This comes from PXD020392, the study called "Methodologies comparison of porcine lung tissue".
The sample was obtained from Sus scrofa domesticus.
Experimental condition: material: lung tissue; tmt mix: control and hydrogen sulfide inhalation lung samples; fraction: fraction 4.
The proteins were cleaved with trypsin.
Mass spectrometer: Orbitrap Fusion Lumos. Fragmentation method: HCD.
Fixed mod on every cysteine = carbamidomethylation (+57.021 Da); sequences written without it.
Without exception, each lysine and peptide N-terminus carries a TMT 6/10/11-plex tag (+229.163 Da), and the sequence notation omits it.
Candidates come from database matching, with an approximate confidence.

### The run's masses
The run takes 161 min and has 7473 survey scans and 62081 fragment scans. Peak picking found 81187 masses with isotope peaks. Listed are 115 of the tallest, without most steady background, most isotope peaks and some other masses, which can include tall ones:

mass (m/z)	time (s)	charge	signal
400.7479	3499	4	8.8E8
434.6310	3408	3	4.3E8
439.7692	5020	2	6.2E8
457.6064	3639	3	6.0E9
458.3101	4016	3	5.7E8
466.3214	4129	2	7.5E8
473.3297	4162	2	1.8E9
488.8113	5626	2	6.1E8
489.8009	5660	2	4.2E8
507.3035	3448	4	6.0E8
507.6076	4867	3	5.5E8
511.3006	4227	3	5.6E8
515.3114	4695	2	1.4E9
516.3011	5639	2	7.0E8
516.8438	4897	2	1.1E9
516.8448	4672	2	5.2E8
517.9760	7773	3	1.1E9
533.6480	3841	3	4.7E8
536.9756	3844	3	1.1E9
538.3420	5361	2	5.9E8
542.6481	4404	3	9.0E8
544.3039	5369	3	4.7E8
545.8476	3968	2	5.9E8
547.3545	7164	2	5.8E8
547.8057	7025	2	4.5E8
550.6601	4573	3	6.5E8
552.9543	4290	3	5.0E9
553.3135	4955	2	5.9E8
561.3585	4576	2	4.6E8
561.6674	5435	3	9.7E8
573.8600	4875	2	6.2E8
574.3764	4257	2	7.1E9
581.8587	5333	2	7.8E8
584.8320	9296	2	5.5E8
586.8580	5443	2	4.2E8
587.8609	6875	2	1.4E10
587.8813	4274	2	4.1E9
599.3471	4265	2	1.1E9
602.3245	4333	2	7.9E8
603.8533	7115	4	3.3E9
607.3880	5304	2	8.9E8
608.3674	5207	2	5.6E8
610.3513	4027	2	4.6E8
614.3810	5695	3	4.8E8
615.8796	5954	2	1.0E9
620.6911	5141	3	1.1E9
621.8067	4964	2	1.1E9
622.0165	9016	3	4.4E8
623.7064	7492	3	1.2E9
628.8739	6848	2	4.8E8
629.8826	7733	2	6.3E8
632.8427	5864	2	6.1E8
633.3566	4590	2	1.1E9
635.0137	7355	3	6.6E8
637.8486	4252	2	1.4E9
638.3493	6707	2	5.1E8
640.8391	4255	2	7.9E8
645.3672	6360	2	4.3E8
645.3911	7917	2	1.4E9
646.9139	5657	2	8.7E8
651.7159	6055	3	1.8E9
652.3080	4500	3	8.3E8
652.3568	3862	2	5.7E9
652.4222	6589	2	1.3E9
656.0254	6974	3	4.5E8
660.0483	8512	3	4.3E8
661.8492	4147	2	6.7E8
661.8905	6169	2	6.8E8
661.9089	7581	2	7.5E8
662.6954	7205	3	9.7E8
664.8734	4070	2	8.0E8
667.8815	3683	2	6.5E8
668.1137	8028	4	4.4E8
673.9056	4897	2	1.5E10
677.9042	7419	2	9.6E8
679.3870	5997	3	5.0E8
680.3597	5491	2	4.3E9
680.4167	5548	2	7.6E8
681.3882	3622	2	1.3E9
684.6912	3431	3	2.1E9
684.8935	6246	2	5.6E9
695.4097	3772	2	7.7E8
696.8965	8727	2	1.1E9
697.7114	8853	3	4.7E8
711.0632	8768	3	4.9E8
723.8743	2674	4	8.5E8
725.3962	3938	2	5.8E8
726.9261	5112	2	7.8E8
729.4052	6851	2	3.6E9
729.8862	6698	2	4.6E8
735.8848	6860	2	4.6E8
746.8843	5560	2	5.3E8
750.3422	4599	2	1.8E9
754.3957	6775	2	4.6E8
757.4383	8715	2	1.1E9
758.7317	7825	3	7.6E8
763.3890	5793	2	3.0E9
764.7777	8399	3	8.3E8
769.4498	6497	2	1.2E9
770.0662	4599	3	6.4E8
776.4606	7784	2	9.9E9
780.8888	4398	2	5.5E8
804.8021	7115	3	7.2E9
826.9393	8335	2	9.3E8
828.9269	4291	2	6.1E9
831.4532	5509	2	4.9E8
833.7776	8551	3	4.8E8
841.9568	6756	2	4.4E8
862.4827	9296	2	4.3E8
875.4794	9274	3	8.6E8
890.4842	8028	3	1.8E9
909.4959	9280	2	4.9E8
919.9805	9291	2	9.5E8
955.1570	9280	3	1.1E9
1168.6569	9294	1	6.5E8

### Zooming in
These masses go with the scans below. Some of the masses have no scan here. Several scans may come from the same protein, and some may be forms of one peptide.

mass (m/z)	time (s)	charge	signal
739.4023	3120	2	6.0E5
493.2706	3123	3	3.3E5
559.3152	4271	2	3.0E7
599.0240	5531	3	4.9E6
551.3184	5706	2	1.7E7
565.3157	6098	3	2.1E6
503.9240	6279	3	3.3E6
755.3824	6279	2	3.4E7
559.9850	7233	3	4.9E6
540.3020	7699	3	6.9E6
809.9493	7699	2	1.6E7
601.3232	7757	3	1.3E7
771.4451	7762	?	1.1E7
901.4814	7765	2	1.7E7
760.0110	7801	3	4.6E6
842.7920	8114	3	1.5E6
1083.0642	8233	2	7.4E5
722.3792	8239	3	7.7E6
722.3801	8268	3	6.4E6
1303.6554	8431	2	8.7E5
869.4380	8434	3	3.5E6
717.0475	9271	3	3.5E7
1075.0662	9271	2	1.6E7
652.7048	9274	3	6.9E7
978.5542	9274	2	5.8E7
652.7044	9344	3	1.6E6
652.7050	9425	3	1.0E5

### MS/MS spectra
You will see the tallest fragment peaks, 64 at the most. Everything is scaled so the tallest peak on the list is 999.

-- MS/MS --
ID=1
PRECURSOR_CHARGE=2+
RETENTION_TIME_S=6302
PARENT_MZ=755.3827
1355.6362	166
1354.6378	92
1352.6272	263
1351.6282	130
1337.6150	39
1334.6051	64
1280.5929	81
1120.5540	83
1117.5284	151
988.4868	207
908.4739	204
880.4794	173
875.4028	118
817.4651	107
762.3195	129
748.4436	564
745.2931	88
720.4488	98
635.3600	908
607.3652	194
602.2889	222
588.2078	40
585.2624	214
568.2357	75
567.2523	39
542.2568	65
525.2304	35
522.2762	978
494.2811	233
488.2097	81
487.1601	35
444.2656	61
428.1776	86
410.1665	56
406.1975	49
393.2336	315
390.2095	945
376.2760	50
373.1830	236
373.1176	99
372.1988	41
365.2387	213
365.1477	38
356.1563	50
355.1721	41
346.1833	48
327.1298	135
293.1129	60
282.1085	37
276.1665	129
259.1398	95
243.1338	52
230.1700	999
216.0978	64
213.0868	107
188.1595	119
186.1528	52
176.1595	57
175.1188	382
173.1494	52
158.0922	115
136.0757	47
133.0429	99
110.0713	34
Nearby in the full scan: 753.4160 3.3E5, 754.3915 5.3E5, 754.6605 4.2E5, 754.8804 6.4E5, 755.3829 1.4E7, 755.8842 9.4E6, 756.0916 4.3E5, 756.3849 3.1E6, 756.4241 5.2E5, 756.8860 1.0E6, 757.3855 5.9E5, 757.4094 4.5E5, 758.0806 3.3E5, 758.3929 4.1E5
Identified fragments:
| m/z | ion |
|---|---|
| 175.1188 | y1 |
| 276.1665 | y2 |
| 390.2095 | y3 |
| 602.2889 | y5 |
| 762.3195 | y6 |
| 875.4028 | y7 |
| 988.4868 | y8 |
| 1117.5284 | y9 |
| 393.2336 | b1 |
| 522.2762 | b2 |
| 635.3600 | b3 |
| 748.4436 | b4 |
| 908.4739 | b5 |
| 1120.5540 | b7 |
| 158.0922 | y1-17 |
| 259.1398 | y2-17 |
| 372.1988 | y3-18 |
| 373.1830 | y3-17 |
| 488.2097 | y4-17 |
| 585.2624 | y5-17 |
| 745.2931 | y6-17 |
| 365.2387 | a1 |
| 494.2811 | a2 |
| 607.3652 | a3 |
| 720.4488 | a4 |
| 880.4794 | a5 |
| 213.0868 | internal PD |
| 216.0978 | internal NT |
| 243.1338 | internal EL |
| 327.1298 | internal PDN |
| 373.1176 | internal CPD |
| 428.1776 | internal PDNT |
| 487.1601 | internal CPDN |
| 133.0429 | imm(C(cam)) |
| 136.0757 | imm(Y) |
| 230.1700 | intact tag |
What it could be:
1. YELLCPDNTR	0.99

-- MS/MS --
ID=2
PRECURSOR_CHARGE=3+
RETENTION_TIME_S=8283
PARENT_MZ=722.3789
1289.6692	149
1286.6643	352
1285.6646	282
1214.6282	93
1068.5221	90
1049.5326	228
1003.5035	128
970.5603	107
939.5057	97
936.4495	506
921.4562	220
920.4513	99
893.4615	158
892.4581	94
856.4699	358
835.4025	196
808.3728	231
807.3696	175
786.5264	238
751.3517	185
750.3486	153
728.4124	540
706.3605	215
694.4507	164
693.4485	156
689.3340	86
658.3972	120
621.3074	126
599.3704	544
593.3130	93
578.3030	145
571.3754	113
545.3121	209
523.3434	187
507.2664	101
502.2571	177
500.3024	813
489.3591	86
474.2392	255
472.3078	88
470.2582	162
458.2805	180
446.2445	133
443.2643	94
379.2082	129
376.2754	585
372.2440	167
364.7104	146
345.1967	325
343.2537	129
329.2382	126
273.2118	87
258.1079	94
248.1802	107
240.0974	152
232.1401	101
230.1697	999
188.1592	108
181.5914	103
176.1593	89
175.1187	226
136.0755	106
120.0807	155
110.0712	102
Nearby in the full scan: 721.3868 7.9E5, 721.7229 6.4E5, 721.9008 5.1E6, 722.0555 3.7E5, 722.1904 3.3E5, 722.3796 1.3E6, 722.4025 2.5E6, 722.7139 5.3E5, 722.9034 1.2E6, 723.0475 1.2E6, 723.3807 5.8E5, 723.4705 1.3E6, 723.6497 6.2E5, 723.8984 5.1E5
Identified fragments:
| m/z | ion |
|---|---|
| 175.1187 | y1 |
| 232.1401 | y2 |
| 379.2082 | y3 |
| 507.2664 | y4 |
| 578.3030 | y5 |
| 706.3605 | y6 |
| 835.4025 | y7 |
| 936.4495 | y8 |
| 1049.5326 | y9 |
| 372.2440 | b2 |
| 500.3024 | b3 |
| 599.3704 | b4 |
| 728.4124 | b5 |
| 856.4699 | b6 |
| 1003.5035 | b7 |
| 689.3340 | y6-17 |
| 939.5057 | b7-64 |
| 273.2118 | a1 |
| 472.3078 | a3 |
| 571.3754 | a4 |
| 120.0807 | imm(F) |
| 230.1697 | intact tag |
What it could be:
1. AAQVEQM[+15.9949]LLTEQAQFGR	0.99

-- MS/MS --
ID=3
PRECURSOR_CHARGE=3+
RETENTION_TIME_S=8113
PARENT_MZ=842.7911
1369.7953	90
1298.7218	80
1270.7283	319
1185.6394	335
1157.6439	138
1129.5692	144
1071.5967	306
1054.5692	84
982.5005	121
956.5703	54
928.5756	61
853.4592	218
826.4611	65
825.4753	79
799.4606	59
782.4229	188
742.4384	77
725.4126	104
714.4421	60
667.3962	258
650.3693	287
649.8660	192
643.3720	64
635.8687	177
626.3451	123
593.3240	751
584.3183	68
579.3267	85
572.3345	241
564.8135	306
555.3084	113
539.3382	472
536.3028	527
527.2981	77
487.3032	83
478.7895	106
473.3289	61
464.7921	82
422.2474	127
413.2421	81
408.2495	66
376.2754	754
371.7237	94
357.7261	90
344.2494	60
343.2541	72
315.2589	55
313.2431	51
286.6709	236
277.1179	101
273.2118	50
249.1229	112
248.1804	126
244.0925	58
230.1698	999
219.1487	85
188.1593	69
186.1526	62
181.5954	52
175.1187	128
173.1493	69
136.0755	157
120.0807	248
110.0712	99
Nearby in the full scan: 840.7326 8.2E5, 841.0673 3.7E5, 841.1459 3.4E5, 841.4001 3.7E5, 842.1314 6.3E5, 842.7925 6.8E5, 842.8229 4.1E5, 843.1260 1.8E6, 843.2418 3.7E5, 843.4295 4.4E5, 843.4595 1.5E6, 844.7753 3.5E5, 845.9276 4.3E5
Identified fragments:
| m/z | ion |
|---|---|
| 376.2754 | y1 |
| 539.3382 | y2 |
| 667.3962 | y3 |
| 782.4229 | y4 |
| 853.4592 | y5 |
| 982.5005 | y6 |
| 1129.5692 | y7 |
| 572.3345 | b3 |
| 286.6709 | b3^2+ |
| 643.3720 | b4 |
| 742.4384 | b5 |
| 371.7237 | b5^2+ |
| 422.2474 | b6^2+ |
| 956.5703 | b7 |
| 478.7895 | b7^2+ |
| 1071.5967 | b8 |
| 536.3028 | b8^2+ |
| 564.8135 | b9^2+ |
| 1185.6394 | b10 |
| 593.3240 | b10^2+ |
| 1298.7218 | b11 |
| 649.8660 | b11^2+ |
| 650.3693 | y3-17 |
| 555.3084 | b3-17 |
| 626.3451 | b4-17 |
| 725.4126 | b5-17 |
| 825.4753 | b6-18 |
| 826.4611 | b6-17 |
| 413.2421 | b6-18^2+ |
| 1054.5692 | b8-17 |
| 527.2981 | b8-18^2+ |
| 584.3183 | b10-18^2+ |
| 714.4421 | a5 |
| 928.5756 | a7 |
| 1157.6439 | a10 |
| 1270.7283 | a11 |
| 244.0925 | internal DQ |
| 249.1229 | internal FE-28 |
| 277.1179 | internal FE |
| 120.0807 | imm(F) |
| 136.0755 | imm(Y) |
| 230.1698 | intact tag |
What it could be:
1. RADAVTLDGGLVFEADQYK	0.99

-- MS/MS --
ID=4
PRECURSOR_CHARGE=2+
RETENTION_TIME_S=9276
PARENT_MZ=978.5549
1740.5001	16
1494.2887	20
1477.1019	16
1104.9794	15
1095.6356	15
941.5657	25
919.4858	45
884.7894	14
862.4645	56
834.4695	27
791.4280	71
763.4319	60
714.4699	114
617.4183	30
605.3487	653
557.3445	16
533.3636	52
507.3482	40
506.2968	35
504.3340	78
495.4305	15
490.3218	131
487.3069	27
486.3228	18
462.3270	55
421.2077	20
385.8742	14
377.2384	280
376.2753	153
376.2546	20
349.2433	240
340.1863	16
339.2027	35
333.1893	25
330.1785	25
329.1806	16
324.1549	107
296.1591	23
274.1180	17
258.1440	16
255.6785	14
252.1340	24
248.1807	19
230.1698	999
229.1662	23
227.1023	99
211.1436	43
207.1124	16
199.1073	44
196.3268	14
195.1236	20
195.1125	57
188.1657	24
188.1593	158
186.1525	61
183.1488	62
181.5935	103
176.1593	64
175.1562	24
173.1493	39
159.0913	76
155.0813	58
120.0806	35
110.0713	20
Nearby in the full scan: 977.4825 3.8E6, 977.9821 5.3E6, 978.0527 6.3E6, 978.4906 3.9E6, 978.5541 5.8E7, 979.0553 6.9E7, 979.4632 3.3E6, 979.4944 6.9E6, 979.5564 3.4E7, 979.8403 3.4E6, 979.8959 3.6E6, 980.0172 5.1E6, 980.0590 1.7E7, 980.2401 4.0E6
Identified fragments:
| m/z | ion |
|---|---|
| 376.2753 | y1 |
| 504.3340 | y2 |
| 617.4183 | y3 |
| 714.4699 | y4 |
| 377.2384 | b1 |
| 490.3218 | b2 |
| 605.3487 | b3 |
| 791.4280 | b4 |
| 862.4645 | b5 |
| 919.4858 | b6 |
| 486.3228 | y2-18 |
| 487.3069 | y2-17 |
| 349.2433 | a1 |
| 462.3270 | a2 |
| 763.4319 | a4 |
| 834.4695 | a5 |
| 155.0813 | internal GP |
| 183.1488 | internal PL-28 |
| 195.1125 | internal PP |
| 199.1073 | internal PE-28 |
| 211.1436 | internal PL |
| 227.1023 | internal PE |
| 252.1340 | internal GPP |
| 324.1549 | internal PPE |
| 339.2027 | internal PLQ |
| 340.1863 | internal EPL |
| 421.2077 | internal PPEP |
| 120.0806 | imm(F) |
| 159.0913 | imm(W) |
| 230.1698 | intact tag |
What it could be:
1. FLDWAGPPEPLQK	0.99

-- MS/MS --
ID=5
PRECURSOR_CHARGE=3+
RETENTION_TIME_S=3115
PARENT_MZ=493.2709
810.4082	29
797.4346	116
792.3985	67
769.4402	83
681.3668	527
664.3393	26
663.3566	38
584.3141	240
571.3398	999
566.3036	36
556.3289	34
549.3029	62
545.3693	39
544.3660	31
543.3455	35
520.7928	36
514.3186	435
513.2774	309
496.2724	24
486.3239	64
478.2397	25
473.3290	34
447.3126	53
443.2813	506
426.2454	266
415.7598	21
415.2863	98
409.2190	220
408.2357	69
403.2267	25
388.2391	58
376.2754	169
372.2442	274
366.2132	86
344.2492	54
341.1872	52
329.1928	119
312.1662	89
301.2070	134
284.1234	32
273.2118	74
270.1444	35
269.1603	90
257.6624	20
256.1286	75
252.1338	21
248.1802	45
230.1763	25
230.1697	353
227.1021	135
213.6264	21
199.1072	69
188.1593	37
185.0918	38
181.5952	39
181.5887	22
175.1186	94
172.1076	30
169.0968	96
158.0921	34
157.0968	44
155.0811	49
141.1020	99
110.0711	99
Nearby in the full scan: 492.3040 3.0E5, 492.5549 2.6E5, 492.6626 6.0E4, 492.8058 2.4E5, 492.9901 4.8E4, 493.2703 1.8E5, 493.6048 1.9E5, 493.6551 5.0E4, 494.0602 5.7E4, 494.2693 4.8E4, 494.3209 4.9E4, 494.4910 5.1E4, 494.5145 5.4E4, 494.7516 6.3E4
Identified fragments:
| m/z | ion |
|---|---|
| 175.1186 | y1 |
| 329.1928 | y3 |
| 426.2454 | y4 |
| 213.6264 | y4^2+ |
| 513.2774 | y5 |
| 584.3141 | y6 |
| 681.3668 | y7 |
| 341.1872 | y7^2+ |
| 810.4082 | y8 |
| 301.2070 | b1 |
| 372.2442 | b2 |
| 443.2813 | b3 |
| 514.3186 | b4 |
| 571.3398 | b5 |
| 797.4346 | b7 |
| 158.0921 | y1-17 |
| 312.1662 | y3-17 |
| 408.2357 | y4-18 |
| 409.2190 | y4-17 |
| 566.3036 | y6-18 |
| 663.3566 | y7-18 |
| 664.3393 | y7-17 |
| 792.3985 | y8-18 |
| 273.2118 | a1 |
| 344.2492 | a2 |
| 415.2863 | a3 |
| 486.3239 | a4 |
| 543.3455 | a5 |
| 769.4402 | a7 |
| 141.1020 | internal PA-28 |
| 155.0811 | internal GP |
| 157.0968 | internal SP-28 |
| 169.0968 | internal PA |
| 185.0918 | internal SP |
| 199.1072 | internal PE-28 |
| 227.1021 | internal PE |
| 252.1338 | internal PPG |
| 256.1286 | internal PAS |
| 284.1234 | internal GPE |
| 230.1697 | intact tag |
What it could be:
1. AAAAGPEPASPPGR	0.99

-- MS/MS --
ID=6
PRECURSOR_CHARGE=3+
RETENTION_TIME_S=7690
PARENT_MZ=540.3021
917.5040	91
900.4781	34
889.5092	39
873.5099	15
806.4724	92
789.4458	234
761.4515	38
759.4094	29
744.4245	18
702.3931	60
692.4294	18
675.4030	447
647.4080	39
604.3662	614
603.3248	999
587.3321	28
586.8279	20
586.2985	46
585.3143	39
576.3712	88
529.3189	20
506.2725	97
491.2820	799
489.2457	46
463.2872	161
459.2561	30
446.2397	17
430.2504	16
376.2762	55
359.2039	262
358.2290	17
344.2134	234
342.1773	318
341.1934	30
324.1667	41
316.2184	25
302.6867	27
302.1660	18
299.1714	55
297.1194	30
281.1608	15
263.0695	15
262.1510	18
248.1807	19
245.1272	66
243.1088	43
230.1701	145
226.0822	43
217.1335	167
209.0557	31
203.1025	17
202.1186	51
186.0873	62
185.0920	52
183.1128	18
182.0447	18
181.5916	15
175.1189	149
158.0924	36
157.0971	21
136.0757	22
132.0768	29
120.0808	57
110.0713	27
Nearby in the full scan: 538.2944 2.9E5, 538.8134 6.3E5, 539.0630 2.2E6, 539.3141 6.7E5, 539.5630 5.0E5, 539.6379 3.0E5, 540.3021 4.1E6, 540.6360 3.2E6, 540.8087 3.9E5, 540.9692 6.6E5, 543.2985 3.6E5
Identified fragments:
| m/z | ion |
|---|---|
| 175.1189 | y1 |
| 262.1510 | y2 |
| 359.2039 | y3 |
| 506.2725 | y4 |
| 603.3248 | y5 |
| 302.1660 | y5^2+ |
| 702.3931 | y6 |
| 344.2134 | b1 |
| 491.2820 | b2 |
| 604.3662 | b3 |
| 675.4030 | b4 |
| 789.4458 | b5 |
| 917.5040 | b6 |
| 158.0924 | y1-17 |
| 245.1272 | y2-17 |
| 341.1934 | y3-18 |
| 342.1773 | y3-17 |
| 489.2457 | y4-17 |
| 585.3143 | y5-18 |
| 586.2985 | y5-17 |
| 900.4781 | b6-17 |
| 316.2184 | a1 |
| 463.2872 | a2 |
| 576.3712 | a3 |
| 647.4080 | a4 |
| 761.4515 | a5 |
| 889.5092 | a6 |
| 157.0971 | internal PS-28 |
| 185.0920 | internal PS |
| 186.0873 | internal AN |
| 243.1088 | internal NQ |
| 299.1714 | internal LAN |
| 446.2397 | internal FLAN |
| 120.0808 | imm(F) |
| 230.1701 | intact tag |
What it could be:
1. NFLANQVPFPSR	0.99

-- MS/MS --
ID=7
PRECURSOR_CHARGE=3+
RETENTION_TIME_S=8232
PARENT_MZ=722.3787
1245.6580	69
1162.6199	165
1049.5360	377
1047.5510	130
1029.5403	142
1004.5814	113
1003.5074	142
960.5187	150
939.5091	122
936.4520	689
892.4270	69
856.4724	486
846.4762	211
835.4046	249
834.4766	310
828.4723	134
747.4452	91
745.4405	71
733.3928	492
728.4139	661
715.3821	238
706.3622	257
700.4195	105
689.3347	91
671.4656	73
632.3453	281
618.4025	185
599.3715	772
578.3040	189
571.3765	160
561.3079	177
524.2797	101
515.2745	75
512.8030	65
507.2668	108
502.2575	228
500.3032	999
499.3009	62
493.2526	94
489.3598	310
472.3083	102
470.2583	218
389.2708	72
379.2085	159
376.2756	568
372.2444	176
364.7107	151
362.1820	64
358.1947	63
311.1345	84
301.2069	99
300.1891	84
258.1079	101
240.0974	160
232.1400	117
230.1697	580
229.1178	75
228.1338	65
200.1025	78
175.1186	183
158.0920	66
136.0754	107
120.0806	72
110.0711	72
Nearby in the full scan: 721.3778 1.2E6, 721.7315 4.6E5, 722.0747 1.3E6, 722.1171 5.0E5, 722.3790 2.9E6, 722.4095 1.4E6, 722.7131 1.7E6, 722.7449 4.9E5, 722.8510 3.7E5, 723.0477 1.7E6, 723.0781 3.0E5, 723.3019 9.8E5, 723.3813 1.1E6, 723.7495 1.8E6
The same precursor as scan 2. Recurring here: scan 2's y2, y3, y4, y5, y6, y7, y8 and y9.
Identified fragments:
| m/z | ion |
|---|---|
| 175.1186 | y1 |
| 232.1400 | y2 |
| 379.2085 | y3 |
| 507.2668 | y4 |
| 578.3040 | y5 |
| 706.3622 | y6 |
| 835.4046 | y7 |
| 936.4520 | y8 |
| 1049.5360 | y9 |
| 1162.6199 | y10 |
| 301.2069 | b1 |
| 372.2444 | b2 |
| 500.3032 | b3 |
| 599.3715 | b4 |
| 728.4139 | b5 |
| 856.4724 | b6 |
| 1003.5074 | b7 |
| 158.0920 | y1-17 |
| 362.1820 | y3-17 |
| 689.3347 | y6-17 |
| 1245.6580 | y11-64 |
| 939.5091 | b7-64 |
| 472.3083 | a3 |
| 571.3765 | a4 |
| 700.4195 | a5 |
| 828.4723 | a6 |
| 200.1025 | internal AQ |
| 228.1338 | internal QV |
| 229.1178 | internal VE |
| 240.0974 | internal EQ-18 |
| 258.1079 | internal EQ |
| 120.0806 | imm(F) |
| 230.1697 | intact tag |
What it could be:
1. AAQVEQM[+15.9949]LLTEQAQFGR	0.99
Looks chimeric with: TTEATLNSLGISEELK, charge 3, m/z 722.07; its peaks: y1 376.2756, y2 489.3598, b3 561.3079, y3 618.4025, b4 632.3453, b5 733.3928, y4 747.4452, y5 834.4766, b6 846.4762, b7 960.5187, y7 1004.5814, b8 1047.5510

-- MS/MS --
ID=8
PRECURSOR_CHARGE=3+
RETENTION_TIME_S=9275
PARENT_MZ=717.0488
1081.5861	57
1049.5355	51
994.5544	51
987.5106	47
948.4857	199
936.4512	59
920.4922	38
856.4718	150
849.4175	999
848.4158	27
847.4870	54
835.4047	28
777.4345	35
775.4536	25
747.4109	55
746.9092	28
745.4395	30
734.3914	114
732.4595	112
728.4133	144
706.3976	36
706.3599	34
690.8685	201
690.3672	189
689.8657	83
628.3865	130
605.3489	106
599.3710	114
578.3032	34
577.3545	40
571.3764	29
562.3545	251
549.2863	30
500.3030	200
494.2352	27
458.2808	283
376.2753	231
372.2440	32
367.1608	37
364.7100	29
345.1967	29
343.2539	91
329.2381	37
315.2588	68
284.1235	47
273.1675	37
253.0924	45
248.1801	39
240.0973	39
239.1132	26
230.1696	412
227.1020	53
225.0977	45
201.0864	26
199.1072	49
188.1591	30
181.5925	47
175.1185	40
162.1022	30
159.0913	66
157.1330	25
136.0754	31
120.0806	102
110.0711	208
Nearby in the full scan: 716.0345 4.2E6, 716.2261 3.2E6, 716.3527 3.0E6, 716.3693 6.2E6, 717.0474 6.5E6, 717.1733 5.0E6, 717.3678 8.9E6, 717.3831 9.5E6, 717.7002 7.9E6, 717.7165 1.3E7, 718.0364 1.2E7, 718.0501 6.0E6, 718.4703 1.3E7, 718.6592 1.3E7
Against scan 7, this peptide measures about 15.99 Da lighter. Shared peaks include scan 7's b5, b6, y1, y5, y6, y7, y8 and y9. Moved by the same mass: that scan's b7 to 987.5106.
Identified fragments:
| m/z | ion |
|---|---|
| 175.1185 | y1 |
| 578.3032 | y5 |
| 706.3599 | y6 |
| 835.4047 | y7 |
| 936.4512 | y8 |
| 1049.5355 | y9 |
| 372.2440 | b2 |
| 500.3030 | b3 |
| 599.3710 | b4 |
| 728.4133 | b5 |
| 856.4718 | b6 |
| 987.5106 | b7 |
| 181.5925 | y3-17^2+ |
| 571.3764 | a4 |
| 120.0806 | imm(F) |
| 230.1696 | intact tag |
What it could be:
1. AAQVEQMLLTEQAQFGR	0.99
Looks chimeric with: IDFEDVIAEPEGTHSFDGIWK, charge 4, m/z 716.62; its peaks: y1 376.2753, b2 458.2808, y2 562.3545, b3 605.3489, y4 732.4595, b4 734.3914, y5 847.4870, b5 849.4175, b6 948.4857, y6 994.5544, y7 1081.5861

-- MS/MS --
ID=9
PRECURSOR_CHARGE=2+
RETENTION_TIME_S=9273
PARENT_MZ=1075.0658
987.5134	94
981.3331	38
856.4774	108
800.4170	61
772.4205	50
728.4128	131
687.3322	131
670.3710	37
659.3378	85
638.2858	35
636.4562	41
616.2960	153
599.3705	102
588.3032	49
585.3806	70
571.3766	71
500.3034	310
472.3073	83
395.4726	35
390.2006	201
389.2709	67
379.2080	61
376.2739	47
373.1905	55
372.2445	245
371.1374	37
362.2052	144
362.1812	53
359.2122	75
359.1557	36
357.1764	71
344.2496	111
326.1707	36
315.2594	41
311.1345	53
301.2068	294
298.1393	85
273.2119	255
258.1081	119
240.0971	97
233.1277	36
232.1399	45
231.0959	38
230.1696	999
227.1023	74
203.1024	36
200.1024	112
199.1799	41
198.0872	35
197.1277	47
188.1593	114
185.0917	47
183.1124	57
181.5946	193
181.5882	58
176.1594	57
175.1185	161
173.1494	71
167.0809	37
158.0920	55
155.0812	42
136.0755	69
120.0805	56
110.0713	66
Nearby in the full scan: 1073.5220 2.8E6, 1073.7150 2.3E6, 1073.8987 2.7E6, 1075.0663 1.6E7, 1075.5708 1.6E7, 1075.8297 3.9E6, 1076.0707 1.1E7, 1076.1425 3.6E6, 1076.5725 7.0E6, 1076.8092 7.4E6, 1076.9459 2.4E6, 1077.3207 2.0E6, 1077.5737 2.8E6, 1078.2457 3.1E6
Same neutral mass as scan 8, in a different charge state and at about the same time. The peaks in common include that scan's b2, b3, b4, b5, b6, b7 and y1.
Identified fragments:
| m/z | ion |
|---|---|
| 175.1185 | y1 |
| 232.1399 | y2 |
| 379.2080 | y3 |
| 301.2068 | b1 |
| 372.2445 | b2 |
| 500.3034 | b3 |
| 599.3705 | b4 |
| 728.4128 | b5 |
| 856.4774 | b6 |
| 987.5134 | b7 |
| 158.0920 | y1-17 |
| 362.1812 | y3-17 |
| 273.2119 | a1 |
| 344.2496 | a2 |
| 472.3073 | a3 |
| 571.3766 | a4 |
| 357.1764 | internal QVE |
| 359.1557 | internal TEQ |
| 373.1905 | internal QML |
| 120.0805 | imm(F) |
| 230.1696 | intact tag |
What it could be:
1. AAQVEQMLLTEQAQFGR	0.99

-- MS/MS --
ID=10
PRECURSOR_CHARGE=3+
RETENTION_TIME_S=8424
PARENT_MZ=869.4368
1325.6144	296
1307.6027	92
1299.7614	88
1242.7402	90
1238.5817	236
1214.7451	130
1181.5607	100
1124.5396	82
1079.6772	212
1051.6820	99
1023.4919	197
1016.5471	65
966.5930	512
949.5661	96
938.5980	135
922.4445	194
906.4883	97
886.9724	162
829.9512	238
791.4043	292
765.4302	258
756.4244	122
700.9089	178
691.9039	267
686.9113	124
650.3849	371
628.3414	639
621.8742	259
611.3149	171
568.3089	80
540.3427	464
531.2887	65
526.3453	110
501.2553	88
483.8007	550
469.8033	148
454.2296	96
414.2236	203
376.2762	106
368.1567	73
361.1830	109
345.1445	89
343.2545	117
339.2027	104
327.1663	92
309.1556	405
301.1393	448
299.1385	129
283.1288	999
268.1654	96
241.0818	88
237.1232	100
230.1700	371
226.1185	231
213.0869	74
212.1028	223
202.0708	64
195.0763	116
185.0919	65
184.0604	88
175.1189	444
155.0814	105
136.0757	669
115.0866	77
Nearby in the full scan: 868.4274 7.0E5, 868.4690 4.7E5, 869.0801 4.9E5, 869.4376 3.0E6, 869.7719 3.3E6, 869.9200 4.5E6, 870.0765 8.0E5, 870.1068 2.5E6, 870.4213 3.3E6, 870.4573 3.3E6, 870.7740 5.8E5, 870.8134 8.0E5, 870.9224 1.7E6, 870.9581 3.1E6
Identified fragments:
| m/z | ion |
|---|---|
| 345.1445 | y2 |
| 343.2545 | b1 |
| 966.5930 | b7 |
| 483.8007 | b7^2+ |
| 1079.6772 | b8 |
| 540.3427 | b8^2+ |
| 1242.7402 | b9 |
| 621.8742 | b9^2+ |
| 1299.7614 | b10 |
| 650.3849 | b10^2+ |
| 700.9089 | b11^2+ |
| 765.4302 | b12^2+ |
| 829.9512 | b13^2+ |
| 886.9724 | b14^2+ |
| 949.5661 | b7-17 |
| 691.9039 | b11-18^2+ |
| 756.4244 | b12-18^2+ |
| 938.5980 | a7 |
| 1051.6820 | a8 |
| 1214.7451 | a9 |
| 268.1654 | internal PVA |
| 309.1556 | internal PQT-18 |
| 327.1663 | internal PQT |
| 339.2027 | internal PVAA |
| 136.0757 | imm(Y) |
| 230.1700 | intact tag |
What it could be:
1. LRPVAAEIYGTEENPQTYYY	0.99

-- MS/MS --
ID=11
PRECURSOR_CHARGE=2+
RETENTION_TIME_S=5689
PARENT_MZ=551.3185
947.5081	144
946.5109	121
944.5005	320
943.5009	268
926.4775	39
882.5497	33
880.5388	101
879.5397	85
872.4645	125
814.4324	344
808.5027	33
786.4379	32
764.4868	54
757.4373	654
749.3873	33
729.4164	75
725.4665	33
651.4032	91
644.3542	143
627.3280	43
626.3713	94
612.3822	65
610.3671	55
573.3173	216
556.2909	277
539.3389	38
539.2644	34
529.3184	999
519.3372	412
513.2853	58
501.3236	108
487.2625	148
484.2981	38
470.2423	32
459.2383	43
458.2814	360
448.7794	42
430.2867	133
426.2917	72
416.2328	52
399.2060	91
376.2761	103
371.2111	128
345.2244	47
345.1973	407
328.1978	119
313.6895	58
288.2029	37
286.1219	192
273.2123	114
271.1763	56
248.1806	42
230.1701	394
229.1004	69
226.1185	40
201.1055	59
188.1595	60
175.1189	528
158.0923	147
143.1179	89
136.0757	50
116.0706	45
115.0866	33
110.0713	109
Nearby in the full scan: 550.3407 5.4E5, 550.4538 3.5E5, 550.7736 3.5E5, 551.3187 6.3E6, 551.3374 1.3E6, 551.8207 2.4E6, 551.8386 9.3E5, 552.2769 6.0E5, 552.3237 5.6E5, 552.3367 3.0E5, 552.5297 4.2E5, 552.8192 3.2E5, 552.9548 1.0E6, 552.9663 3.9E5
Identified fragments:
| m/z | ion |
|---|---|
| 175.1189 | y1 |
| 288.2029 | y2 |
| 345.2244 | y3 |
| 573.3173 | y5 |
| 644.3542 | y6 |
| 757.4373 | y7 |
| 345.1973 | b1 |
| 458.2814 | b2 |
| 529.3184 | b3 |
| 626.3713 | b4 |
| 814.4324 | b6 |
| 158.0923 | y1-17 |
| 271.1763 | y2-17 |
| 328.1978 | y3-17 |
| 459.2383 | y4-17 |
| 556.2909 | y5-17 |
| 627.3280 | y6-17 |
| 430.2867 | a2 |
| 501.3236 | a3 |
| 786.4379 | a6 |
| 201.1055 | internal PM-28 |
| 229.1004 | internal PM |
| 286.1219 | internal PMG |
| 399.2060 | internal PMGI |
| 230.1701 | intact tag |
What it could be:
1. DLAPMGIR	0.99

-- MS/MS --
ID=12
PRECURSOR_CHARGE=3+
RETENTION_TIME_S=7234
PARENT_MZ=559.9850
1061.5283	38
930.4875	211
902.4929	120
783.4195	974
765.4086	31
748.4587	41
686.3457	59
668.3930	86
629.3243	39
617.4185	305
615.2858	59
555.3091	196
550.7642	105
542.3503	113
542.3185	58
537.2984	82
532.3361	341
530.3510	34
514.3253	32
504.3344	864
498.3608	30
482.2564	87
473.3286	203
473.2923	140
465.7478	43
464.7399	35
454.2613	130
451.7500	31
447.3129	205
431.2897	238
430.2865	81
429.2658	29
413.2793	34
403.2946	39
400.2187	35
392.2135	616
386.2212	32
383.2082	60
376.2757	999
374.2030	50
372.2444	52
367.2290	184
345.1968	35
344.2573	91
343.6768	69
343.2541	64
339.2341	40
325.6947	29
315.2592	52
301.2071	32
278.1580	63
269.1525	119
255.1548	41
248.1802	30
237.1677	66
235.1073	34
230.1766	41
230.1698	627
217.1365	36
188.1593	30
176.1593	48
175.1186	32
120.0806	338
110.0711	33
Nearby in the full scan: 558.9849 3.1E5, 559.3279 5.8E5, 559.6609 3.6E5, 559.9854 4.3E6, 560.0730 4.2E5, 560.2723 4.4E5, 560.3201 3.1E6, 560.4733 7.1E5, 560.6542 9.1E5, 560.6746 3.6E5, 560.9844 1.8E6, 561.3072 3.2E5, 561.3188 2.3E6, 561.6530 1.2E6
Identified fragments:
| m/z | ion |
|---|---|
| 376.2757 | y1 |
| 447.3129 | y2 |
| 504.3344 | y3 |
| 617.4185 | y4 |
| 748.4587 | y5 |
| 367.2290 | b1 |
| 454.2613 | b2 |
| 555.3091 | b3 |
| 278.1580 | b3^2+ |
| 668.3930 | b4 |
| 783.4195 | b5 |
| 392.2135 | b5^2+ |
| 930.4875 | b6 |
| 465.7478 | b6^2+ |
| 1061.5283 | b7 |
| 430.2865 | y2-17 |
| 537.2984 | b3-18 |
| 269.1525 | b3-18^2+ |
| 325.6947 | b4-18^2+ |
| 765.4086 | b5-18 |
| 383.2082 | b5-18^2+ |
| 339.2341 | a1 |
| 902.4929 | a6 |
| 110.0711 | imm(H) |
| 120.0806 | imm(F) |
| 230.1698 | intact tag |
What it could be:
1. HSTLDFMLGAK	0.99

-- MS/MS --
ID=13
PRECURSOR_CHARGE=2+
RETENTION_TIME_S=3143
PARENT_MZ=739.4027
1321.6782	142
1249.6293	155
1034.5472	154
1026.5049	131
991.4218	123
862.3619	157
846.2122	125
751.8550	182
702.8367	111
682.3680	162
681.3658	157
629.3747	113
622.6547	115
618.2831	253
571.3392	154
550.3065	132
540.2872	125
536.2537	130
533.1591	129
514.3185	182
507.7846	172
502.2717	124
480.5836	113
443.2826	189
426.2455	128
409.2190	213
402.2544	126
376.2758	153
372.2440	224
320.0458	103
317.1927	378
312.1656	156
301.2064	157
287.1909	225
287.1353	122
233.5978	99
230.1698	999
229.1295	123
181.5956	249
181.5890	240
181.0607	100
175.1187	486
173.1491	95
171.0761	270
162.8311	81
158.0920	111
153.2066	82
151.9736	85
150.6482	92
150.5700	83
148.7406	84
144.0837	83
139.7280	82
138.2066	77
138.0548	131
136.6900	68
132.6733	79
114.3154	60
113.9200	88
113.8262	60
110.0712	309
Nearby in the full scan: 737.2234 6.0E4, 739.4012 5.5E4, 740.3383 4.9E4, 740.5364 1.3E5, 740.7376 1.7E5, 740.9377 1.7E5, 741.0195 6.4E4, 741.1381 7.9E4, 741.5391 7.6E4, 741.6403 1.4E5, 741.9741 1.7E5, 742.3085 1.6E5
Same neutral mass as scan 5, at another charge and at about the same time. Recurring here: scan 5's b1, b2, b3, b4, b5, y1, y4 and y7.
Identified fragments:
| m/z | ion |
|---|---|
| 175.1187 | y1 |
| 426.2455 | y4 |
| 681.3658 | y7 |
| 301.2064 | b1 |
| 372.2440 | b2 |
| 443.2826 | b3 |
| 514.3185 | b4 |
| 571.3392 | b5 |
| 158.0920 | y1-17 |
| 312.1656 | y3-17 |
| 409.2190 | y4-17 |
| 1034.5472 | b10-18 |
| 230.1698 | intact tag |
What it could be:
1. AAAAGPEPASPPGR	0.99

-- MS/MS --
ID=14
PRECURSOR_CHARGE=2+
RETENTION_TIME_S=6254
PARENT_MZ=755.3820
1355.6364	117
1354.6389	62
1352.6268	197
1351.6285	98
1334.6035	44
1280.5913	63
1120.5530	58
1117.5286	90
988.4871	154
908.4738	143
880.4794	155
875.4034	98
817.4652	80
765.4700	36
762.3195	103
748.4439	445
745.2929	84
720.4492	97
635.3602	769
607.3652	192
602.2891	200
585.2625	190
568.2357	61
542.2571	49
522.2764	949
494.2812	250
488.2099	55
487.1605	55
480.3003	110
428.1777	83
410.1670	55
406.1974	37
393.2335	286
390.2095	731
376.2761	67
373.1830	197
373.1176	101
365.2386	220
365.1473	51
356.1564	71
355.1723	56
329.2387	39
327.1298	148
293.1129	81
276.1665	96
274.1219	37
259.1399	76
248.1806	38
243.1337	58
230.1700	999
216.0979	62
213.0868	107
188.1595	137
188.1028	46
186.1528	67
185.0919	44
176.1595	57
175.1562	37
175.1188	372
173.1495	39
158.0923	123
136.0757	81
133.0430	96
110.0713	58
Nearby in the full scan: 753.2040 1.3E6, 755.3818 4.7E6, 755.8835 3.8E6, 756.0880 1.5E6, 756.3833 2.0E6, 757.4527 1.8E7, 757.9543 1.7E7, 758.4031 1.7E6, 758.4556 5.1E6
The same precursor as scan 1. Recurring here: scan 1's y1, y2, y3, y5, y6, y7, y8 and y9.
Identified fragments:
| m/z | ion |
|---|---|
| 175.1188 | y1 |
| 276.1665 | y2 |
| 390.2095 | y3 |
| 602.2891 | y5 |
| 762.3195 | y6 |
| 875.4034 | y7 |
| 988.4871 | y8 |
| 1117.5286 | y9 |
| 393.2335 | b1 |
| 522.2764 | b2 |
| 635.3602 | b3 |
| 748.4439 | b4 |
| 908.4738 | b5 |
| 1120.5530 | b7 |
| 158.0923 | y1-17 |
| 259.1399 | y2-17 |
| 373.1830 | y3-17 |
| 488.2099 | y4-17 |
| 585.2625 | y5-17 |
| 745.2929 | y6-17 |
| 365.2386 | a1 |
| 494.2812 | a2 |
| 607.3652 | a3 |
| 720.4492 | a4 |
| 880.4794 | a5 |
| 185.0919 | internal PD-28 |
| 188.1028 | internal NT-28 |
| 213.0868 | internal PD |
| 216.0979 | internal NT |
| 243.1337 | internal EL |
| 274.1219 | internal LC |
| 327.1298 | internal PDN |
| 373.1176 | internal CPD |
| 428.1777 | internal PDNT |
| 487.1605 | internal CPDN |
| 133.0430 | imm(C(cam)) |
| 136.0757 | imm(Y) |
| 230.1700 | intact tag |
What it could be:
1. YELLCPDNTR	0.99

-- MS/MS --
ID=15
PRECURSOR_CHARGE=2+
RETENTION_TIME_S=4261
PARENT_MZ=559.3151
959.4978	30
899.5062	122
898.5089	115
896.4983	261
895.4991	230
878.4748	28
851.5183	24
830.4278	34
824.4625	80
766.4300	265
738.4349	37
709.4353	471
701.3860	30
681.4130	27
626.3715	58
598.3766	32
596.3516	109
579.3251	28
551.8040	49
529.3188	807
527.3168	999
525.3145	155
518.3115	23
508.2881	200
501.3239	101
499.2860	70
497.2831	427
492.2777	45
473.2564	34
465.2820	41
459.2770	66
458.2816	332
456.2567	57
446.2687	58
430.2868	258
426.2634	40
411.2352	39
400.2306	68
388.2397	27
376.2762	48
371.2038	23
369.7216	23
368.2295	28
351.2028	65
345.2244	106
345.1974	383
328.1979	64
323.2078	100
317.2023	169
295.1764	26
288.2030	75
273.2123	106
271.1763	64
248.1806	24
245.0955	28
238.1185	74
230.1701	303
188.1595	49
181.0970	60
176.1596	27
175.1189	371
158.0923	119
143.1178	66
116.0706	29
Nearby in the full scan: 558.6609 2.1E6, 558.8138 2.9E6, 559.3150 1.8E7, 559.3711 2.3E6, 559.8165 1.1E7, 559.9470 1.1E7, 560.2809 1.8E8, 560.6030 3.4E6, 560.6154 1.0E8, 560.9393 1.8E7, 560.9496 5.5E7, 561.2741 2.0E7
Against scan 11, this peptide measures about 15.99 Da heavier. The peaks in common include that scan's b1, b2, b3, b4, y1, y2 and y3. Moved by the same mass: that scan's b6 to 830.4278.
Identified fragments:
| m/z | ion |
|---|---|
| 175.1189 | y1 |
| 288.2030 | y2 |
| 345.2244 | y3 |
| 345.1974 | b1 |
| 458.2816 | b2 |
| 529.3188 | b3 |
| 626.3715 | b4 |
| 830.4278 | b6 |
| 158.0923 | y1-17 |
| 271.1763 | y2-17 |
| 328.1979 | y3-17 |
| 238.1185 | y4-17^2+ |
| 525.3145 | y5-64 |
| 596.3516 | y6-64 |
| 709.4353 | y7-64 |
| 766.4300 | b6-64 |
| 317.2023 | a1 |
| 430.2868 | a2 |
| 501.3239 | a3 |
| 598.3766 | a4 |
| 527.3168 | precursor-64^2+ |
| 230.1701 | intact tag |
What it could be:
1. DLAPM[+15.9949]GIR	0.99

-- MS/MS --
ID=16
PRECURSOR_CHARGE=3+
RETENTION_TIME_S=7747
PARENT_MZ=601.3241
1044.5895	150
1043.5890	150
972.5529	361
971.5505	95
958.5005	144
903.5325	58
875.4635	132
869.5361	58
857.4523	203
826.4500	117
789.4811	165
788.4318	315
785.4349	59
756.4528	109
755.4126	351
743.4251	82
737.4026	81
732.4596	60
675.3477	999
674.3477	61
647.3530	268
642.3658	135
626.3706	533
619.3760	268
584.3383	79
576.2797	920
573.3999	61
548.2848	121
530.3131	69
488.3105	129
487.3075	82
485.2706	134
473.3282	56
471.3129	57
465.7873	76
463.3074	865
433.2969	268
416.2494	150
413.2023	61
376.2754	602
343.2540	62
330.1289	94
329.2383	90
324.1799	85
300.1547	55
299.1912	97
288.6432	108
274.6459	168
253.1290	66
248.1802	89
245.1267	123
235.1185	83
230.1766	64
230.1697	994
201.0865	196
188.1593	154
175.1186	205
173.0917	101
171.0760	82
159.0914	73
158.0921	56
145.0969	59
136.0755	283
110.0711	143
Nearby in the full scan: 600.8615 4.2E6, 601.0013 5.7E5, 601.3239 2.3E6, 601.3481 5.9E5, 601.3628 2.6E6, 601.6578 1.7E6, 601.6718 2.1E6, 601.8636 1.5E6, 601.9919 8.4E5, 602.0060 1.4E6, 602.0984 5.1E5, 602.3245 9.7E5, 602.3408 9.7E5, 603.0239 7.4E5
Identified fragments:
| m/z | ion |
|---|---|
| 376.2754 | y1 |
| 463.3074 | y2 |
| 626.3706 | y3 |
| 755.4126 | y4 |
| 826.4500 | y5 |
| 416.2494 | b1 |
| 576.2797 | b2 |
| 675.3477 | b3 |
| 788.4318 | b4 |
| 875.4635 | b5 |
| 737.4026 | y4-18 |
| 857.4523 | b5-18 |
| 958.5005 | b6-18 |
| 548.2848 | a2 |
| 647.3530 | a3 |
| 145.0969 | internal TA-28 |
| 173.0917 | internal TA |
| 201.0865 | internal AE |
| 136.0755 | imm(Y) |
| 159.0914 | imm(W) |
| 230.1697 | intact tag |
What it could be:
1. WCVISTAEYSK	0.99

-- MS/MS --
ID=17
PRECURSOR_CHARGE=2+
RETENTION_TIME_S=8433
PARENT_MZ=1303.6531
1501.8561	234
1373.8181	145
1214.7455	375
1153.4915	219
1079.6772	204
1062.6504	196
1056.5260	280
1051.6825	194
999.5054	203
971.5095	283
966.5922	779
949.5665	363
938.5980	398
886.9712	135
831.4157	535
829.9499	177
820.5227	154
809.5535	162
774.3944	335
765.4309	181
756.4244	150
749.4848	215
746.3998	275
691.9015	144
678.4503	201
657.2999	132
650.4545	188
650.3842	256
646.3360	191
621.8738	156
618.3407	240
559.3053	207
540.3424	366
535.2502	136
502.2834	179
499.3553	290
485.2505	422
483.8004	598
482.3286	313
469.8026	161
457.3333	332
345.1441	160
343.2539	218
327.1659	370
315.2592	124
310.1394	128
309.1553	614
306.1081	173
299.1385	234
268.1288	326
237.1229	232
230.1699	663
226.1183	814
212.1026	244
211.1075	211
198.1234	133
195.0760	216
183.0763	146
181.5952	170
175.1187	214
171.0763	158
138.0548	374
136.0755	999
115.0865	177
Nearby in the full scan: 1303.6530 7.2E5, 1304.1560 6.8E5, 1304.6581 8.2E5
The same neutral mass as scan 10, at another charge and at about the same time. Recurring here: scan 10's b1, b7, b8, b10^2+, b12^2+, b13^2+, b14^2+ and y2.
Identified fragments:
| m/z | ion |
|---|---|
| 345.1441 | y2 |
| 343.2539 | b1 |
| 499.3553 | b2 |
| 966.5922 | b7 |
| 1079.6772 | b8 |
| 650.3842 | b10^2+ |
| 765.4309 | b12^2+ |
| 829.9499 | b13^2+ |
| 886.9712 | b14^2+ |
| 482.3286 | b2-17 |
| 678.4503 | b4-17 |
| 749.4848 | b5-17 |
| 820.5227 | b6-17 |
| 949.5665 | b7-17 |
| 1062.6504 | b8-17 |
| 691.9015 | b11-18^2+ |
| 756.4244 | b12-18^2+ |
| 315.2592 | a1 |
| 938.5980 | a7 |
| 1051.6825 | a8 |
| 309.1553 | internal PQT-18 |
| 327.1659 | internal PQT |
| 136.0755 | imm(Y) |
| 230.1699 | intact tag |
What it could be:
1. LRPVAAEIYGTEENPQTYYY	0.90

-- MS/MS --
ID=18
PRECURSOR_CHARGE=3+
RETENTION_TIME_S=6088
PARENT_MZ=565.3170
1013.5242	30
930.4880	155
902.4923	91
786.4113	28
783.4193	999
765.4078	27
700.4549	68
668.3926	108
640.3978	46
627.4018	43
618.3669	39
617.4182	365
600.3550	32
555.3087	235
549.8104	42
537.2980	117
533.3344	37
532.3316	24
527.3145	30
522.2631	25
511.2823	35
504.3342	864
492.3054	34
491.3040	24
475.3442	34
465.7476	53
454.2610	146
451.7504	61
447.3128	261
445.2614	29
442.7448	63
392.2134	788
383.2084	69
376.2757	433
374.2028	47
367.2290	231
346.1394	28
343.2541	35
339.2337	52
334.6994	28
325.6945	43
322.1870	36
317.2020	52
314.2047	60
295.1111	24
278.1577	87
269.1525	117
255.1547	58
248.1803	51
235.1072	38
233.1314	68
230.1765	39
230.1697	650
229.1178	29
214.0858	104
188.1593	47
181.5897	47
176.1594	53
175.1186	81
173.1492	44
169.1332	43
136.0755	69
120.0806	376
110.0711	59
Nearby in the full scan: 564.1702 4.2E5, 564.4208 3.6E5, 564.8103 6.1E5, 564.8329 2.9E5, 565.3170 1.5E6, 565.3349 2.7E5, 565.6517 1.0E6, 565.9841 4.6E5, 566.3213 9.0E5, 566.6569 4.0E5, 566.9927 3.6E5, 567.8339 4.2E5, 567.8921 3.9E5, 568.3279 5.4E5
Relative to scan 12, the neutral mass is about 16.00 Da heavier. The peaks in common include that scan's b5, b5^2+, b6, b6^2+, y1, y2, y3 and y4.
Identified fragments:
| m/z | ion |
|---|---|
| 376.2757 | y1 |
| 447.3128 | y2 |
| 504.3342 | y3 |
| 617.4182 | y4 |
| 367.2290 | b1 |
| 454.2610 | b2 |
| 555.3087 | b3 |
| 278.1577 | b3^2+ |
| 668.3926 | b4 |
| 334.6994 | b4^2+ |
| 783.4193 | b5 |
| 392.2134 | b5^2+ |
| 930.4880 | b6 |
| 465.7476 | b6^2+ |
| 700.4549 | y5-64 |
| 537.2980 | b3-18 |
| 269.1525 | b3-18^2+ |
| 325.6945 | b4-18^2+ |
| 765.4078 | b5-18 |
| 383.2084 | b5-18^2+ |
| 1013.5242 | b7-64 |
| 339.2337 | a1 |
| 527.3145 | a3 |
| 640.3978 | a4 |
| 902.4923 | a6 |
| 229.1178 | internal LD |
| 295.1111 | internal FM[+15.9949] |
| 110.0711 | imm(H) |
| 120.0806 | imm(F) |
| 230.1697 | intact tag |
What it could be:
1. HSTLDFM[+15.9949]LGAK	0.99

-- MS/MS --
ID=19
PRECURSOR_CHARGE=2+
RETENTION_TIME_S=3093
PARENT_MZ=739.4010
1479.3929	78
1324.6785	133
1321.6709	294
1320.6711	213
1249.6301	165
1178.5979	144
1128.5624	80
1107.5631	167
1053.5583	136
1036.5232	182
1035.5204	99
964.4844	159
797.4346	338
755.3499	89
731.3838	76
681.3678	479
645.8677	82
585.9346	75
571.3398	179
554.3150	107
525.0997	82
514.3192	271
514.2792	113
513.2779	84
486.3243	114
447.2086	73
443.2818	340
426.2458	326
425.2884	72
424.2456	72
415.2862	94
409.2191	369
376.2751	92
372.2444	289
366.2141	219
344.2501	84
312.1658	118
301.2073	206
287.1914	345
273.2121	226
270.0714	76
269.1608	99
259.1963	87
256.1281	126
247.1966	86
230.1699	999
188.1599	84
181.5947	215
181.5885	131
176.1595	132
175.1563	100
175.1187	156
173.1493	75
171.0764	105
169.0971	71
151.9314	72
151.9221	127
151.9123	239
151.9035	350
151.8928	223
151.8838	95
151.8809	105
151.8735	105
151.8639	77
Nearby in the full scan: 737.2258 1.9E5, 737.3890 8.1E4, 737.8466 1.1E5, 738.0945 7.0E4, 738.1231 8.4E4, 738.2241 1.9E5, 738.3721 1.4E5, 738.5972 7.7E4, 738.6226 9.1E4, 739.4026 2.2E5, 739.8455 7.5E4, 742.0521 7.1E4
The same precursor as scan 13. Shared peaks include scan 13's b1, b2, b3, b4, b5, y1, y4 and y7.
Identified fragments:
| m/z | ion |
|---|---|
| 175.1187 | y1 |
| 426.2458 | y4 |
| 513.2779 | y5 |
| 681.3678 | y7 |
| 964.4844 | y10 |
| 1035.5204 | y11 |
| 301.2073 | b1 |
| 372.2444 | b2 |
| 443.2818 | b3 |
| 514.3192 | b4 |
| 571.3398 | b5 |
| 797.4346 | b7 |
| 312.1658 | y3-17 |
| 409.2191 | y4-17 |
| 273.2121 | a1 |
| 344.2501 | a2 |
| 415.2862 | a3 |
| 486.3243 | a4 |
| 256.1281 | internal PAS |
| 230.1699 | intact tag |
What it could be:
1. AAAAGPEPASPPGR	0.99

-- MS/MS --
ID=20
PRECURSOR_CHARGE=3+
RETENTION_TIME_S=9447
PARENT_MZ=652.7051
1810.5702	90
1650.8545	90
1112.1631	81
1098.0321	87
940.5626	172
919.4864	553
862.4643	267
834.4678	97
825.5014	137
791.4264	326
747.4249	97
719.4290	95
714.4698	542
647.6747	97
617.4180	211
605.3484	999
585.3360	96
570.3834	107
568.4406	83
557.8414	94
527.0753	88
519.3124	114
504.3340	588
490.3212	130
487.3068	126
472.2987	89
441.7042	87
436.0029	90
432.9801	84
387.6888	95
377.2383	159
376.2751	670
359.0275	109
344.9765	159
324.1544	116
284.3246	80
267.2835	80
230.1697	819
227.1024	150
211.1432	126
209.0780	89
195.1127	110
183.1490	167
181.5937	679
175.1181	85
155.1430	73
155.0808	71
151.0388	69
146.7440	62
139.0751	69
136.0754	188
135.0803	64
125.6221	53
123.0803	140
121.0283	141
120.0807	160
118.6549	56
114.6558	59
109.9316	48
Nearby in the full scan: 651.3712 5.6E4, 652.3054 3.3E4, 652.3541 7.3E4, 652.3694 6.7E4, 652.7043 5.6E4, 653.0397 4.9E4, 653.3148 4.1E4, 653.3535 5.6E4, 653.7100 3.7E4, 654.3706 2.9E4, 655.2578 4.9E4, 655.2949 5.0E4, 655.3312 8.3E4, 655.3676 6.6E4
The same neutral mass as scan 4, in a different charge state, but 3 min later. Shared peaks include that scan's b3, b4, b5, b6, y1, y2, y3 and y4.
Identified fragments:
| m/z | ion |
|---|---|
| 376.2751 | y1 |
| 504.3340 | y2 |
| 617.4180 | y3 |
| 714.4698 | y4 |
| 940.5626 | y6 |
| 519.3124 | y7^2+ |
| 377.2383 | b1 |
| 490.3212 | b2 |
| 605.3484 | b3 |
| 791.4264 | b4 |
| 862.4643 | b5 |
| 919.4864 | b6 |
| 487.3068 | y2-17 |
| 825.5014 | y5-18 |
| 834.4678 | a5 |
| 155.0808 | internal GP |
| 183.1490 | internal PL-28 |
| 195.1127 | internal PP |
| 211.1432 | internal PL |
| 227.1024 | internal PE |
| 324.1544 | internal PPE |
| 120.0807 | imm(F) |
| 230.1697 | intact tag |
What it could be:
1. FLDWAGPPEPLQK	0.99

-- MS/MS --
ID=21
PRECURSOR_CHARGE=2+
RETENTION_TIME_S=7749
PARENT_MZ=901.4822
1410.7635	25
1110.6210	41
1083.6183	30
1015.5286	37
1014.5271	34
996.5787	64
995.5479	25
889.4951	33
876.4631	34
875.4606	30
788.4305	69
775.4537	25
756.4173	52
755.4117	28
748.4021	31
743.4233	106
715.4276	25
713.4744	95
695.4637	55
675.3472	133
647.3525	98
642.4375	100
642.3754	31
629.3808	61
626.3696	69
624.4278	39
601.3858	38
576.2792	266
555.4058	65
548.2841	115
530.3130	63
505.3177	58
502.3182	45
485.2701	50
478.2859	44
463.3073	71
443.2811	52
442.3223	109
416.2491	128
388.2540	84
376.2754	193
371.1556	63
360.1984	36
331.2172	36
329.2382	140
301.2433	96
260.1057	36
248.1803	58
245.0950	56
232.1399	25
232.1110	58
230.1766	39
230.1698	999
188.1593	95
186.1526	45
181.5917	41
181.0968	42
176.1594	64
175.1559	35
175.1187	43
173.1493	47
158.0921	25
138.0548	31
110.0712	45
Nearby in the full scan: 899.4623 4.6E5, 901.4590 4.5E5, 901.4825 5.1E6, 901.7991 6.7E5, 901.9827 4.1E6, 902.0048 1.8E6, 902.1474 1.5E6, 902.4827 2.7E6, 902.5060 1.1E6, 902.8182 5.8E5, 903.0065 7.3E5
The same neutral mass as scan 16, in a different charge state and at about the same time. Shared peaks include scan 16's b2, b3, b4, b5, y1, y2, y3 and y4.
Identified fragments:
| m/z | ion |
|---|---|
| 376.2754 | y1 |
| 463.3073 | y2 |
| 626.3696 | y3 |
| 755.4117 | y4 |
| 1014.5271 | y7 |
| 416.2491 | b1 |
| 576.2792 | b2 |
| 675.3472 | b3 |
| 788.4305 | b4 |
| 875.4606 | b5 |
| 388.2540 | a1 |
| 548.2841 | a2 |
| 647.3525 | a3 |
| 230.1698 | intact tag |
| 876.4631 | b5 isotope |
| 1015.5286 | y7 isotope |
What it could be:
1. WCVISTAEYSK	0.99

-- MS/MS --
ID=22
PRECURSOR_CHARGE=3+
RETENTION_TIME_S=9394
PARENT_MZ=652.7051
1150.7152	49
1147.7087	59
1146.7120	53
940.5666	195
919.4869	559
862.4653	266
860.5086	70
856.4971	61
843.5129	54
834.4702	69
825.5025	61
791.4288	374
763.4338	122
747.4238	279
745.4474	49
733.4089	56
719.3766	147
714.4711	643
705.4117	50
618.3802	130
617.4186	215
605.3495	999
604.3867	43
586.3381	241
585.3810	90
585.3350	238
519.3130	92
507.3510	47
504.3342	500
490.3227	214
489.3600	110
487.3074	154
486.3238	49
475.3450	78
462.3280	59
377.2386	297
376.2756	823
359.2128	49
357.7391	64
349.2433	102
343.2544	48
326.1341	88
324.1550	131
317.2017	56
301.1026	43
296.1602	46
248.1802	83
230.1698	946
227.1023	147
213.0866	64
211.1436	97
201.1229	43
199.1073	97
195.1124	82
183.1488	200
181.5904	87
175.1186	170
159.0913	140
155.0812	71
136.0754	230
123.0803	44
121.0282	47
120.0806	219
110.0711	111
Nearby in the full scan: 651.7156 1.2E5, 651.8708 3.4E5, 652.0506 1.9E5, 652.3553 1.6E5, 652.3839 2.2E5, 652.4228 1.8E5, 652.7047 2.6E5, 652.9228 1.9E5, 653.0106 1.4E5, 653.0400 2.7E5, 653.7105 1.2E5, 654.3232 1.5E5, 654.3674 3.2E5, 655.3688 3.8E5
Same precursor as scan 20. Recurring here: that scan's b5, b6, y1, y2, y3, y4, y6 and y7^2+.
Identified fragments:
| m/z | ion |
|---|---|
| 376.2756 | y1 |
| 504.3342 | y2 |
| 617.4186 | y3 |
| 714.4711 | y4 |
| 357.7391 | y4^2+ |
| 843.5129 | y5 |
| 940.5666 | y6 |
| 519.3130 | y7^2+ |
| 377.2386 | b1 |
| 490.3227 | b2 |
| 605.3495 | b3 |
| 791.4288 | b4 |
| 862.4653 | b5 |
| 919.4869 | b6 |
| 486.3238 | y2-18 |
| 487.3074 | y2-17 |
| 825.5025 | y5-18 |
| 349.2433 | a1 |
| 462.3280 | a2 |
| 763.4338 | a4 |
| 834.4702 | a5 |
| 155.0812 | internal GP |
| 183.1488 | internal PL-28 |
| 195.1124 | internal PP |
| 199.1073 | internal PE-28 |
| 211.1436 | internal PL |
| 227.1023 | internal PE |
| 324.1550 | internal PPE |
| 120.0806 | imm(F) |
| 159.0913 | imm(W) |
| 230.1698 | intact tag |
What it could be:
1. FLDWAGPPEPLQK	0.99

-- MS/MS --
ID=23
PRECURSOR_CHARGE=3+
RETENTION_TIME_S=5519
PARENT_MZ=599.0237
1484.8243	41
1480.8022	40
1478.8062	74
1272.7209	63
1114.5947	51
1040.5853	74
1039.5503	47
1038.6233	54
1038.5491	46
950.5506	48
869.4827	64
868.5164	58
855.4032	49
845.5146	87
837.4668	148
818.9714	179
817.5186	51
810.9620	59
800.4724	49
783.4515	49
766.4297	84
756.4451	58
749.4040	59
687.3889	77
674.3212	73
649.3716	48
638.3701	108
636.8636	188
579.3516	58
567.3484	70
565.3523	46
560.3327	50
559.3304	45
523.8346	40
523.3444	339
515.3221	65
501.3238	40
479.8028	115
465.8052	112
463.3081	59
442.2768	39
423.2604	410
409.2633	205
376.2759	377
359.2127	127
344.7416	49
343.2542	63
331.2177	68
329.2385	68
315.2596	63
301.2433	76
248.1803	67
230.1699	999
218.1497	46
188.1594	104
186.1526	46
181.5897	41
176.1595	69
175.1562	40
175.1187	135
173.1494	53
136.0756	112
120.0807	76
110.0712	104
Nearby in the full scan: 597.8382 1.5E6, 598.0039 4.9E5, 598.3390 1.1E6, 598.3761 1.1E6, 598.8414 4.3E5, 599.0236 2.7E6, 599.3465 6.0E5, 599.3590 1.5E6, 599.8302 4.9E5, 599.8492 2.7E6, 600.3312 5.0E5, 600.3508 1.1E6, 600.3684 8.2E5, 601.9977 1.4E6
Identified fragments:
| m/z | ion |
|---|---|
| 376.2759 | y1 |
| 463.3081 | y2 |
| 359.2127 | b1 |
| 817.5186 | b3 |
| 409.2633 | b3^2+ |
| 465.8052 | b4^2+ |
| 501.3238 | b5^2+ |
| 331.2177 | a1 |
| 230.1699 | intact tag |
What it could be:
1. EKTIAPM[+15.9949]SSK	0.99

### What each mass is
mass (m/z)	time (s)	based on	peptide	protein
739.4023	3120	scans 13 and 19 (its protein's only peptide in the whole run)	AAAAGPEPASPPGR	LMF1 (rests on one peptide)
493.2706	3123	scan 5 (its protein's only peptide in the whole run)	AAAAGPEPASPPGR	LMF1 (rests on one peptide)
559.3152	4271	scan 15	DLAPM[+15.9949]GIR	HSD17B10
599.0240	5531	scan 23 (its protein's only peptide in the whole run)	EKTIAPM[+15.9949]SSK	Fibrous sheath-interacting protein 2 C-terminal domain-containing protein (A0A8D0NJC8) (rests on one peptide)
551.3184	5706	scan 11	DLAPMGIR	HSD17B10
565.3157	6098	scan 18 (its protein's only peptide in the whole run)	HSTLDFM[+15.9949]LGAK	SMS (rests on one peptide)
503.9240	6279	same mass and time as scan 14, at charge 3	YELLCPDNTR	LTF
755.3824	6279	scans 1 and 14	YELLCPDNTR	LTF
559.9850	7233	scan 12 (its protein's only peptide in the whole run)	HSTLDFMLGAK	SMS (rests on one peptide)
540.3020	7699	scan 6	NFLANQVPFPSR	HSD17B10
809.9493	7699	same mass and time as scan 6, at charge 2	NFLANQVPFPSR	HSD17B10
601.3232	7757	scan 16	WCVISTAEYSK	LTF
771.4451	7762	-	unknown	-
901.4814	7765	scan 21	WCVISTAEYSK	LTF
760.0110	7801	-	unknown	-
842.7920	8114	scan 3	RADAVTLDGGLVFEADQYK	LTF
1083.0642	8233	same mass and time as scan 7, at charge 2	AAQVEQM[+15.9949]LLTEQAQFGR	a variant or close relative of LTF
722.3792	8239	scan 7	AAQVEQM[+15.9949]LLTEQAQFGR	a variant or close relative of LTF
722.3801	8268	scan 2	AAQVEQM[+15.9949]LLTEQAQFGR	a variant or close relative of LTF
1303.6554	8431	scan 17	LRPVAAEIYGTEENPQTYYY	LTF
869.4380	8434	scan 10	LRPVAAEIYGTEENPQTYYY	LTF
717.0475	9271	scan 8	AAQVEQMLLTEQAQFGR	a variant or close relative of LTF
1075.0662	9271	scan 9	AAQVEQMLLTEQAQFGR	a variant or close relative of LTF
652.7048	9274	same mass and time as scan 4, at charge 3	FLDWAGPPEPLQK	LTF
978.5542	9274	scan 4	FLDWAGPPEPLQK	LTF
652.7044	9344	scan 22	FLDWAGPPEPLQK	LTF
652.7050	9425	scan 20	FLDWAGPPEPLQK	LTF

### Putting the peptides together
- Scans 1, 2, 3, 4, 7, 8, 9, 10, 14, 16, 17, 20, 21 and 22: 6 peptides of Lactotransferrin (LTF, P14632) or of its close relatives.
- Scans 6, 11 and 15: 2 peptides of 3-hydroxyacyl-CoA dehydrogenase type-2 (HSD17B10, A0A8D1WB63). These scans cover residues 217-224 and 247-258 of its 293 residues.